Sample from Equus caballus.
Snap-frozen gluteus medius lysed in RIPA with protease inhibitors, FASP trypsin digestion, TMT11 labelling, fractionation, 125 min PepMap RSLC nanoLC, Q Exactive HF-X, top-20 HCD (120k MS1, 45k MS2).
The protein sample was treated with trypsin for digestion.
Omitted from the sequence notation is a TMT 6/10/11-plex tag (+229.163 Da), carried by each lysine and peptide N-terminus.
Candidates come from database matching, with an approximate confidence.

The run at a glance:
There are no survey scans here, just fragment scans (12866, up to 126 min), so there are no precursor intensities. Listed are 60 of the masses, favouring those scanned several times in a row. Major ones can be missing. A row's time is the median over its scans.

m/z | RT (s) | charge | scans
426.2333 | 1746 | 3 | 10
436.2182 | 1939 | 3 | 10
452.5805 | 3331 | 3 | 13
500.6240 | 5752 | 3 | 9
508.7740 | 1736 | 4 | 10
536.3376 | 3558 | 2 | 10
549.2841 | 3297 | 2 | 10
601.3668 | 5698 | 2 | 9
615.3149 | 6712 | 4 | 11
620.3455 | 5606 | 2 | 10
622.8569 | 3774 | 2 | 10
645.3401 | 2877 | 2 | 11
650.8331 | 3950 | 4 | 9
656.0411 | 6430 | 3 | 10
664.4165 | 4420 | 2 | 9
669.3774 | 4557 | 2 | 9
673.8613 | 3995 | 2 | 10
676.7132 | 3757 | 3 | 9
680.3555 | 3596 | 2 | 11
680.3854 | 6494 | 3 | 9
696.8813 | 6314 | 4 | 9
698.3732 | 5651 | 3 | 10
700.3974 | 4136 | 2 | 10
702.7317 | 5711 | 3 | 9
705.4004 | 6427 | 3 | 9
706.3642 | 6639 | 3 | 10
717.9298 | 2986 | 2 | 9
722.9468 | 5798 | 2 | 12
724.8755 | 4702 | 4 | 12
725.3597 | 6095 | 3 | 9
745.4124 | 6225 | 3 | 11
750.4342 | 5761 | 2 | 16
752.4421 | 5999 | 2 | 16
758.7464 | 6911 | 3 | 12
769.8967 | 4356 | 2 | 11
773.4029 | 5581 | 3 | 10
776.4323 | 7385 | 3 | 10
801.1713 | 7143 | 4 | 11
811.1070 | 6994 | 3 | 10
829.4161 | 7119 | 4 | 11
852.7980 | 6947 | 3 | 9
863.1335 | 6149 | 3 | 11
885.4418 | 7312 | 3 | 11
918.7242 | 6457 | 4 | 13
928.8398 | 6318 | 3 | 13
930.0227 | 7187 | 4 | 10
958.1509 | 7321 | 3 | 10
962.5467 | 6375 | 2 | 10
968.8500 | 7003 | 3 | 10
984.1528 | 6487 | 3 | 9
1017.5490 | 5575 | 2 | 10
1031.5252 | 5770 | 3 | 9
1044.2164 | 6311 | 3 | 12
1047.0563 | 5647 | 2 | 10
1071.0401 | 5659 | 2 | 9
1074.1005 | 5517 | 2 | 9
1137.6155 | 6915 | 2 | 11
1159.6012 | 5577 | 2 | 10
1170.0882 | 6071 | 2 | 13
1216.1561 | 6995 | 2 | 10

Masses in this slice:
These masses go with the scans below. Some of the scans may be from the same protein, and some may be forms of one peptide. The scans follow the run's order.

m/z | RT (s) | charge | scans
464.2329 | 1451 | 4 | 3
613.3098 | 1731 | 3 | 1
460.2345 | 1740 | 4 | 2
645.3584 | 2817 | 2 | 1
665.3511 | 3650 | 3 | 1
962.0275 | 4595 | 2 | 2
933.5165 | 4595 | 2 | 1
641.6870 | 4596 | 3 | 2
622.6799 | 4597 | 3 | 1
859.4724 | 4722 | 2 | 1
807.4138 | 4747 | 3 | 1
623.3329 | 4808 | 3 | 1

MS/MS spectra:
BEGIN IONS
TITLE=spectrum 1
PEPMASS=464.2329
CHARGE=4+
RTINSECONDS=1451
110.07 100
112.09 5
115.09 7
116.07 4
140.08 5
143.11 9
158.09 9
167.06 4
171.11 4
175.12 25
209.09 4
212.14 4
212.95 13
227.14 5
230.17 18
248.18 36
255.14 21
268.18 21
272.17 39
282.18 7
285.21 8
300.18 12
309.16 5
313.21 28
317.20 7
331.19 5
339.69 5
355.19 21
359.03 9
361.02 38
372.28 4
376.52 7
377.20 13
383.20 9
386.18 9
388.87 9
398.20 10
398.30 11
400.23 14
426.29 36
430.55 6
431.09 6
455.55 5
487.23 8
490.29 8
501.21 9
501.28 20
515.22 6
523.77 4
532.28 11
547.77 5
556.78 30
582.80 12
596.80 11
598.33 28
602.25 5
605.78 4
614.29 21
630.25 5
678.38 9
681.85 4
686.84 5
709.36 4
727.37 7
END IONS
Annotation: y1 +R (175.12), y2 +P (272.17), y3 +Q (400.23), y4 +T (501.28), y5 +P (598.33), y6 +E (727.37), y9++ +NRD (556.78), y10++ +D (614.29), y11+++ +H (455.55), b1 +M(+15.99) (377.20), b2 +L (490.29), b7+++ (376.52), y1-NH3 (158.09), y2-NH3 (255.14), y3-NH3 (383.20), y6-H2O (709.36), y6-H2O++ (355.19), y9-H2O++ (547.77), y10-NH3++ (605.78), b2-CH4SO (426.29), b4-CH4SO (678.38), internal DNR (386.18), internal DNRD (501.21), internal NRDE (515.22), H immonium (110.07), R-NH3 immonium (112.09), whole tag (230.17)
Leading candidate: M(+15.99)LHDNRDEPTQPR
Reliability: 99%
Protein: PDZ and LIM domain protein 3 (PDLIM3, F6RZN9)

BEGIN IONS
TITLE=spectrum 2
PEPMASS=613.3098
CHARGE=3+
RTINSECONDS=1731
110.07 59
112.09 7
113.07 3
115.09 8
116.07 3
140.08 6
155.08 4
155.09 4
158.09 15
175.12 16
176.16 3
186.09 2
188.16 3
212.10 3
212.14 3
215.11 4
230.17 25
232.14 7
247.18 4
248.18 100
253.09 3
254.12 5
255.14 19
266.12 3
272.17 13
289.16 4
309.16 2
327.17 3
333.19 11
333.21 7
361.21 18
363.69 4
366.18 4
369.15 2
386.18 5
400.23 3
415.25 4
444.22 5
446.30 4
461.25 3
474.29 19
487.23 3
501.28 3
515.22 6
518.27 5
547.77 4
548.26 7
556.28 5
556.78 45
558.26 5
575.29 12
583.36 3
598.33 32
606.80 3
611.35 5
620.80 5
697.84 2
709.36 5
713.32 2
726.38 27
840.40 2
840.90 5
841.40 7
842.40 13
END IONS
Against scan 1, the neutral mass is about 15.99 Da lighter. Shared peaks include scan 1's y1, y2, y3, y4, y5 and y9++. Moved by the same mass: that scan's b1 to 361.21, b2 to 474.29.
Annotation: y1 +R (175.12), y2 +P (272.17), y3 +Q (400.23), y4 +T (501.28), y5 +P (598.33), y7 +DE (842.40), y9++ +NR (556.78), b1 +M (361.21), b2 +L (474.29), b3 +H (611.35), b4 +D (726.38), b4++ (363.69), b7++ +NRD (556.28), b8++ +E (620.80), y1-NH3 (158.09), y2-NH3 (255.14), y6-H2O (709.36), y9-NH3++ (548.26), b7-NH3++ (547.77), a1 (333.21), a2 (446.30), a3 (583.36), internal HD (253.09), internal PTQ-H2O (309.16), internal PTQ (327.17), internal LHD (366.18), internal DNR (386.18), internal NRDE (515.22), H immonium (110.07), R-NH3 immonium (112.09), whole tag (230.17)
Leading candidate: MLHDNRDEPTQPR
Reliability: 99%
Protein: PDZ and LIM domain protein 3 (PDLIM3, F6RZN9)

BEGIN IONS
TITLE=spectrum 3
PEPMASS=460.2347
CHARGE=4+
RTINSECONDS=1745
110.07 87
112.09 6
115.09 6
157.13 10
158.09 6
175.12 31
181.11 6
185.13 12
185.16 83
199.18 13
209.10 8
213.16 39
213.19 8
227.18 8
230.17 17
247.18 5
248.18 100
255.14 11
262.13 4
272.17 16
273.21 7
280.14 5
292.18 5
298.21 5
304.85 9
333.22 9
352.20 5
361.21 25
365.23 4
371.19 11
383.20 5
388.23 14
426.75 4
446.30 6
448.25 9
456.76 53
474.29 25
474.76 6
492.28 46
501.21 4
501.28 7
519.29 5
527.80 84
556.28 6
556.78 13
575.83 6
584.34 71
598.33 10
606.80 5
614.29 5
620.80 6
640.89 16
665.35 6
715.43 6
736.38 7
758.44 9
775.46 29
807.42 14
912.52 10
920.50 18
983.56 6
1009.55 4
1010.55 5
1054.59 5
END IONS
Same neutral mass as scan 2, at another charge and at about the same time. Shared peaks include that scan's b2, b7++, b8++, y1, y2, y4, y5 and y9++.
Annotation: y1 +R (175.12), y2 +P (272.17), y4 +TQ (501.28), y5 +P (598.33), y9++ (556.78), y10++ +D (614.29), b1 +M (361.21), b2 +L (474.29), b7++ (556.28), b7+++ (371.19), b8++ +E (620.80), y1-NH3 (158.09), y2-NH3 (255.14), y3-NH3 (383.20), a1 (333.22), a2 (446.30), internal DNRD (501.21), H immonium (110.07), R-NH3 immonium (112.09), whole tag (230.17)
Leading candidate: MLHDNRDEPTQPR
Reliability: 99%
Protein: PDZ and LIM domain protein 3 (PDLIM3, F6RZN9)

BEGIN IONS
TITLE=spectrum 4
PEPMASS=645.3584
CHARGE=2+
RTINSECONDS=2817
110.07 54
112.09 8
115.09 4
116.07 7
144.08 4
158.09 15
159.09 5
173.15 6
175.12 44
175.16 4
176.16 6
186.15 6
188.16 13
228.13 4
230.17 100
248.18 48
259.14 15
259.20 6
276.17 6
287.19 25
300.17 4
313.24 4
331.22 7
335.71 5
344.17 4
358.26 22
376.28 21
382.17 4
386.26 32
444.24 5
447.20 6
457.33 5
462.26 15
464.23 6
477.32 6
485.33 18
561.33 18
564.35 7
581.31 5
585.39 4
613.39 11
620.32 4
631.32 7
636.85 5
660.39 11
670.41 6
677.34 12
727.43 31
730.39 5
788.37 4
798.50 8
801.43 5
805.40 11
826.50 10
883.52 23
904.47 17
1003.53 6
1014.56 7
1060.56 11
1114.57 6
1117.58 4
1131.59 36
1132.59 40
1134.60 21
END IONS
Annotation: y1 +R (175.12), y2 +T (276.17), y4 +GM (464.23), y6 +GV (620.32), y7 +G (677.34), y8 +Q (805.40), y9 +V (904.47), y10 +V (1003.53), b1 +G (287.19), b2 +V (386.26), b3 +V (485.33), b4 +Q (613.39), b5 +G (670.41), b6 +G (727.43), b7 +V (826.50), b8 +G (883.52), b9 +M (1014.56), y1-NH3 (158.09), y2-NH3 (259.14), y4-NH3 (447.20), y8-NH3 (788.37), a1 (259.20), a2 (358.26), a3 (457.33), a4 (585.39), a7 (798.50), parent-NH3++ (636.85), R-NH3 immonium (112.09), whole tag (230.17)
Leading candidate: GVVQGGVGMTR
Reliability: 99%
Protein: Perilipin-4 (PLIN4, A0A3Q2LFC7)

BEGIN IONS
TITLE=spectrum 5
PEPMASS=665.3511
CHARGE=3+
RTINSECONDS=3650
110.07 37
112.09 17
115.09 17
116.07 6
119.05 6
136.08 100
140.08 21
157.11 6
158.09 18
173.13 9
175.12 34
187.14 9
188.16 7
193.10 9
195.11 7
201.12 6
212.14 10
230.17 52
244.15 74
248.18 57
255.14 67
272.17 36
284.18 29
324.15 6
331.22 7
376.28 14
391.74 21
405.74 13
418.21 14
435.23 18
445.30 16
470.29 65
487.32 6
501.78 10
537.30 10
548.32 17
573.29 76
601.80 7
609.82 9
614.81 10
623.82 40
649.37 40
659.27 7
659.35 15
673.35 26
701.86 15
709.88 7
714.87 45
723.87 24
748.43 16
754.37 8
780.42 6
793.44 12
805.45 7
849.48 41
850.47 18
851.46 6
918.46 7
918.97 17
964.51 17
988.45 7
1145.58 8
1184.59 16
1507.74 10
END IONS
Annotation: y1 +R (175.12), y2 +P (272.17), y3 +Y (435.23), y4 +L (548.32), y5 +T (649.37), y6 +V (748.43), y7 +T (849.48), y8 +D (964.51), y10 +GY (1184.59), y13 +PPE (1507.74), y13++ (754.37), b1 +T (331.22), b2 +R (487.32), b5++ +PPE (405.74), b8 +GYD (1145.58), b8++ (573.29), b9++ +T (623.82), b10++ +V (673.35), b11++ +T (723.87), b12++ +L (780.42), y1-H2O (157.11), y1-NH3 (158.09), y2-NH3 (255.14), y3-NH3 (418.21), b2-NH3 (470.29), b3-NH3++ (284.18), b5-NH3 (793.44), b6-NH3 (850.47), b9-H2O++ (614.81), b11-H2O++ (714.87), parent-H2O+++ (659.35), internal TV-CO (173.13), internal PP (195.11), internal TV (201.12), internal PPE (324.15), internal PPEGYD (659.27), R-NH3 immonium (112.09), Y immonium (136.08), whole tag (230.17)
Leading candidate: TRPPEGYDTVTLYPR
Reliability: 99%
Protein: PDZ and LIM domain protein 3 (PDLIM3, F6RZN9)

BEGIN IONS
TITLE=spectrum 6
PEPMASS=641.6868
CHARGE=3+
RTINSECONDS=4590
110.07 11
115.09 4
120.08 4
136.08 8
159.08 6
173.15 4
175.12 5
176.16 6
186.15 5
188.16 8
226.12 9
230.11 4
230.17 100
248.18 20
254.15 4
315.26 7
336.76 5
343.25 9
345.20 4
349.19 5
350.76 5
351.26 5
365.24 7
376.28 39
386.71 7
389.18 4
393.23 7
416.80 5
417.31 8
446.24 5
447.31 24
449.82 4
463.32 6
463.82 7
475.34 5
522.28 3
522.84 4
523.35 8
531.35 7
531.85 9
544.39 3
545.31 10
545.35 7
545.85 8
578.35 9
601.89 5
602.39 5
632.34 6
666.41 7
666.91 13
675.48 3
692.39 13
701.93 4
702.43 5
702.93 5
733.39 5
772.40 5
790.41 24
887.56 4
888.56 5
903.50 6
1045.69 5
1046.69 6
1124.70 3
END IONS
Annotation: y1 +K (376.28), y2 +A (447.31), y3 +M (578.35), y4 +N (692.39), b1 +D (345.20), b2 +T (446.24), b3 +V (545.31), b4 +S (632.34), b5 +T (733.39), b6 +G (790.41), b7 +L (903.50), b6-H2O (772.40), internal TGA (230.11), whole tag (230.17)
Leading candidate: DTVSTGLTGAVNMAK
Reliability: 99%
Protein: Perilipin-4 (PLIN4, A0A3Q2LFC7)

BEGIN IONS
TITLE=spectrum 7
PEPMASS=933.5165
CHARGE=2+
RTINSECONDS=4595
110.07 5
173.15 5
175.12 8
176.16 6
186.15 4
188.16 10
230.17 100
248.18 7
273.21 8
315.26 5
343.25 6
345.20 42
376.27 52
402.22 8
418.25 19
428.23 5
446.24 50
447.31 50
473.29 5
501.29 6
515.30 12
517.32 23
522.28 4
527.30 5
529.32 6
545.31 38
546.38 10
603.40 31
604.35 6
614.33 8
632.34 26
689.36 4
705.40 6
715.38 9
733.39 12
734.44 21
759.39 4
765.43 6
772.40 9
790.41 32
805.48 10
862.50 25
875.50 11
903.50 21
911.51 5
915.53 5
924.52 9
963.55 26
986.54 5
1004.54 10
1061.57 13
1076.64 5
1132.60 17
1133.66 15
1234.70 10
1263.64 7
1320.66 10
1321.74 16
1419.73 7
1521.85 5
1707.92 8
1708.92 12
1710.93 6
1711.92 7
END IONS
Annotation: y1 +K (376.27), y2 +A (447.31), y3 +V (546.38), y4 +G (603.40), y5 +M (734.44), y6 +A (805.48), y7 +G (862.50), y8 +T (963.55), y9 +L (1076.64), y10 +G (1133.66), y11 +T (1234.70), y12 +S (1321.74), y14 +TV (1521.85), b1 +D (345.20), b2 +T (446.24), b3 +V (545.31), b4 +S (632.34), b5 +T (733.39), b6 +G (790.41), b7 +L (903.50), b8 +T (1004.54), b9 +G (1061.57), b10 +A (1132.60), b11 +M (1263.64), b12 +G (1320.66), b13 +V (1419.73), b2-H2O (428.23), b3-H2O (527.30), b4-H2O (614.33), b5-H2O (715.38), b6-H2O (772.40), b8-H2O (986.54), a2 (418.25), a3 (517.32), a4 (604.35), a5 (705.40), a7 (875.50), parent-H2O++ (924.52), whole tag (230.17)
Leading candidate: DTVSTGLTGAMGVAK
Reliability: 99%
Protein: Perilipin-4 (PLIN4, A0A3Q2LFC7)

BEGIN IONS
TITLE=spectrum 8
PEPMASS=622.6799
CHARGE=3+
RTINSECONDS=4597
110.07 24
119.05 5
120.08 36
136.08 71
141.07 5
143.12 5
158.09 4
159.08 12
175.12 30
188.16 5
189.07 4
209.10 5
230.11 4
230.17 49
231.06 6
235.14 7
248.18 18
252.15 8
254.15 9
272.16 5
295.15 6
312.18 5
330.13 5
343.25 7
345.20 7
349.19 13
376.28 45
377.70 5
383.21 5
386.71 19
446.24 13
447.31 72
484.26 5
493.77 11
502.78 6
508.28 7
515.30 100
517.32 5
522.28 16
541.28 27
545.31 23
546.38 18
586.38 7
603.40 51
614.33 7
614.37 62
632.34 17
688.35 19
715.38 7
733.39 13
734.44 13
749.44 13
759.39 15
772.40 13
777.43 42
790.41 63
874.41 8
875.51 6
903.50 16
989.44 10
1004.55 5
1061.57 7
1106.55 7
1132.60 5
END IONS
Same neutral mass as scan 7, at another charge and at about the same time. The peaks in common include scan 7's b8, b9, b10, y1, y2, y3, y4 and y5.
Annotation: y1 +K (376.28), y2 +A (447.31), y3 +V (546.38), y4 +G (603.40), y5 +M (734.44), b1 +D (345.20), b2 +T (446.24), b3 +V (545.31), b4 +S (632.34), b5 +T (733.39), b6 +G (790.41), b7 +L (903.50), b8 +T (1004.55), b9 +G (1061.57), b10 +A (1132.60), y4-NH3 (586.38), b4-H2O (614.33), b5-H2O (715.38), b6-H2O (772.40), a3 (517.32), a7 (875.51), internal TGA (230.11), internal TGL-H2O (254.15), internal TGL (272.16), whole tag (230.17)
Leading candidate: DTVSTGLTGAMGVAK
Reliability: 99%
Protein: Perilipin-4 (PLIN4, A0A3Q2LFC7)

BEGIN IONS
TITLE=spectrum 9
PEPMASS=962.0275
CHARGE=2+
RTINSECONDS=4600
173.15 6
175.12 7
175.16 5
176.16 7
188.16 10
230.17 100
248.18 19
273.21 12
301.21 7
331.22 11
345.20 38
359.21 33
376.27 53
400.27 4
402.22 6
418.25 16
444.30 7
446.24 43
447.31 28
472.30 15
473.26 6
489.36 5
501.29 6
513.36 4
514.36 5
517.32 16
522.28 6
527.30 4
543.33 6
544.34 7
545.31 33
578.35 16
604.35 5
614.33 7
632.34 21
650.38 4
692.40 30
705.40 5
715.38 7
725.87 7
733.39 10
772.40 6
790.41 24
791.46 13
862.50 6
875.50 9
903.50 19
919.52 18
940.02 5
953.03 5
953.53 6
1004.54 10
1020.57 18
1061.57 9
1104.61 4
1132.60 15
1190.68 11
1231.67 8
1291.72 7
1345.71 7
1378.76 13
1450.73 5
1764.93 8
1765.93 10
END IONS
The same neutral mass as scan 6, at another charge and at about the same time. The peaks in common include scan 6's b4, b5, b6, b7, y1, y2, y3 and y4.
Annotation: y1 +K (376.27), y2 +A (447.31), y3 +M (578.35), y4 +N (692.40), y5 +V (791.46), y6 +A (862.50), y7 +G (919.52), y8 +T (1020.57), y10 +GL (1190.68), y11 +T (1291.72), y12 +S (1378.76), b1 +D (345.20), b2 +T (446.24), b3 +V (545.31), b4 +S (632.34), b5 +T (733.39), b6 +G (790.41), b7 +L (903.50), b8 +T (1004.54), b9 +G (1061.57), b10 +A (1132.60), b11 +V (1231.67), b12 +N (1345.71), b3-H2O (527.30), b4-H2O (614.33), b5-H2O (715.38), b6-H2O (772.40), a2 (418.25), a3 (517.32), a4 (604.35), a5 (705.40), a7 (875.50), a10 (1104.61), parent-H2O++ (953.03), parent-NH3++ (953.53), whole tag (230.17)
Leading candidate: DTVSTGLTGAVNMAK
Reliability: 99%
Protein: Perilipin-4 (PLIN4, A0A3Q2LFC7)

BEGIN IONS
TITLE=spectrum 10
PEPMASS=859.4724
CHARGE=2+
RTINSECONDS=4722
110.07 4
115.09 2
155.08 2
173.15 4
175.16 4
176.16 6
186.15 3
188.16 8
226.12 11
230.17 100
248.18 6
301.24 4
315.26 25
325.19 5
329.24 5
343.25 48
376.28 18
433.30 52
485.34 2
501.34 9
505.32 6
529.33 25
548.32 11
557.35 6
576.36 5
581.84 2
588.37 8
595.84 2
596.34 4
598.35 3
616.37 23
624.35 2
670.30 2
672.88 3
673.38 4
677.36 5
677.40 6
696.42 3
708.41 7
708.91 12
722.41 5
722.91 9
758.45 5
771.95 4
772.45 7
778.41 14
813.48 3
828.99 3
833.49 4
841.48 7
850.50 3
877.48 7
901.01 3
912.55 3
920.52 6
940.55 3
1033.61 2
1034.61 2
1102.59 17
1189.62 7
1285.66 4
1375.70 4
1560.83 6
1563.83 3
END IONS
Annotation: y1 +K (376.28), y2 +G (433.30), y3 +D (548.32), y4 +E (677.36), y5 +T (778.41), y6 +V (877.48), y8 +PQ (1102.59), y9 +S (1189.62), y10 +W (1375.70), b1 +L (343.25), b2 +W (529.33), b3 +S (616.37), b5 +PQ (841.48), b6 +V (940.55), b9 +TED (1285.66), b3-H2O (598.35), a1 (315.26), a2 (501.34), a3 (588.37), a5 (813.48), a6 (912.55), internal PQ (226.12), internal PQV (325.19), internal PQVTED (670.30), whole tag (230.17)
Leading candidate: LWSPQVTEDGK
Reliability: 99%
Protein: PDZ and LIM domain protein 3 (PDLIM3, F6RZN9)
Apparently also in the isolation window: VLDRPGPPEGPVVISGVTAEK, 3+, precursor 859.16. Ions: y2 (505.32), b3 (557.35), y3 (576.36), y4 (677.40), y6 (833.49), y7 (920.52), y8 (1033.61)

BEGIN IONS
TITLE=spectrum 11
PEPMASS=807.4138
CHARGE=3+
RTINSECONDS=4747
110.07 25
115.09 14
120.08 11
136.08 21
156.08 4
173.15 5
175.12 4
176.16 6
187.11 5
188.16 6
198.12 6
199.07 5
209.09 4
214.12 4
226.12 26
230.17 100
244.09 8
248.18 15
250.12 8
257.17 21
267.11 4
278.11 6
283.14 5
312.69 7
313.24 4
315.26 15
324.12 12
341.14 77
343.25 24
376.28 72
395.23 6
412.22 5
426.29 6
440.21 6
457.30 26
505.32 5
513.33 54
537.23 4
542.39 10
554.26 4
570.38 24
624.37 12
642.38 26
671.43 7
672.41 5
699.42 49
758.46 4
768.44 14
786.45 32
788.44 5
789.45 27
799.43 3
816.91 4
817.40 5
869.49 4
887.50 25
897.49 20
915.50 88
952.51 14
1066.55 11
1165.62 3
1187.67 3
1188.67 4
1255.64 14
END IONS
Annotation: y1 +K (376.28), y2 +H (513.33), y2++ (257.17), y3 +E (642.38), y4 +F (789.45), y4++ (395.23), y5 +Y (952.51), y6 +N (1066.55), y7 +V (1165.62), b1 +I (343.25), b2 +N (457.30), b3 +L (570.38), b4 +E (699.42), b5 +S (786.45), b6 +E (915.50), b9 +PQD (1255.64), y3-H2O (624.37), y3-H2O++ (312.69), b5-H2O (768.44), b6-H2O (897.49), a1 (315.26), a3 (542.39), a4 (671.43), a5 (758.46), a6 (887.50), internal PQ-CO (198.12), internal VN (214.12), internal PQ (226.12), internal QD (244.09), internal NY-CO (250.12), internal EH (267.11), internal NY (278.11), internal PQD (341.14), internal PQDV (440.21), internal PQDVN (554.26), H immonium (110.07), F immonium (120.08), Y immonium (136.08), whole tag (230.17)
Leading candidate: INLESEPQDVNYFEHK
Reliability: 99%
Protein: PDZ and LIM domain protein 3 (PDLIM3, F6RZN9)

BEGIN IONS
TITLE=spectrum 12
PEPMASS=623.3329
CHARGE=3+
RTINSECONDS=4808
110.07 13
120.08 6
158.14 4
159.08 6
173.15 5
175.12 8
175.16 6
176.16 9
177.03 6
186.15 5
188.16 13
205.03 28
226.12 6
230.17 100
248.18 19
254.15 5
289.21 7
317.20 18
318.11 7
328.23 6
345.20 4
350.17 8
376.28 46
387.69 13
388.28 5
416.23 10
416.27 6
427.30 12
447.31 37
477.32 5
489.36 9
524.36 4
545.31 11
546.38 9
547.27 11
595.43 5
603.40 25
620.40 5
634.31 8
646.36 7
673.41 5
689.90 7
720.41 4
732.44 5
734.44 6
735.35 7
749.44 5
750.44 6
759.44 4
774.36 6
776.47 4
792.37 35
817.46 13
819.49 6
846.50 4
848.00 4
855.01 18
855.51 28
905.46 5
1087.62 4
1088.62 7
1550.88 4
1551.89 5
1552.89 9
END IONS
Annotation: y1 +K (376.28), y2 +A (447.31), y3 +V (546.38), y4 +G (603.40), y5 +M (734.44), b1 +D (345.20), b2 +A (416.23), b3 +M (547.27), b4 +S (634.31), b5 +T (735.35), b6 +G (792.37), b7 +L (905.46), b6-H2O (774.36), a1 (317.20), whole tag (230.17)
Leading candidate: DAMSTGLTGAMGVAK
Reliability: 99%
Protein: Perilipin-4 (PLIN4, A0A3Q2LFC7)

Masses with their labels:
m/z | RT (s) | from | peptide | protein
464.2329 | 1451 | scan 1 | M(+15.99)LHDNRDEPTQPR | PDLIM3
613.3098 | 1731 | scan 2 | MLHDNRDEPTQPR | PDLIM3
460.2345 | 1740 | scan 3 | MLHDNRDEPTQPR | PDLIM3
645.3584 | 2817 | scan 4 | GVVQGGVGMTR | PLIN4
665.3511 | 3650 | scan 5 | TRPPEGYDTVTLYPR | PDLIM3
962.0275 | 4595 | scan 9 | DTVSTGLTGAVNMAK | PLIN4
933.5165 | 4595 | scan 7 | DTVSTGLTGAMGVAK | PLIN4
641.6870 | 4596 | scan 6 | DTVSTGLTGAVNMAK | PLIN4
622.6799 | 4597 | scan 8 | DTVSTGLTGAMGVAK | PLIN4
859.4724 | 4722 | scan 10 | LWSPQVTEDGK | PDLIM3
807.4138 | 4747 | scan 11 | INLESEPQDVNYFEHK | PDLIM3
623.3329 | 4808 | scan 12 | DAMSTGLTGAMGVAK | PLIN4

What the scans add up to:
- Scans 1, 2, 3, 5, 10 and 11: 4 peptides of PDZ and LIM domain protein 3 (PDLIM3, F6RZN9). These scans cover residues 87-97, 103-118, 148-160 and 259-273 of its 274 residues.
- Scans 4, 6, 7, 8, 9 and 12: 4 peptides of Perilipin-4 (PLIN4, A0A3Q2LFC7). These scans cover residues 118-128, 202-216, 235-249 and 400-414 of its 1405 residues.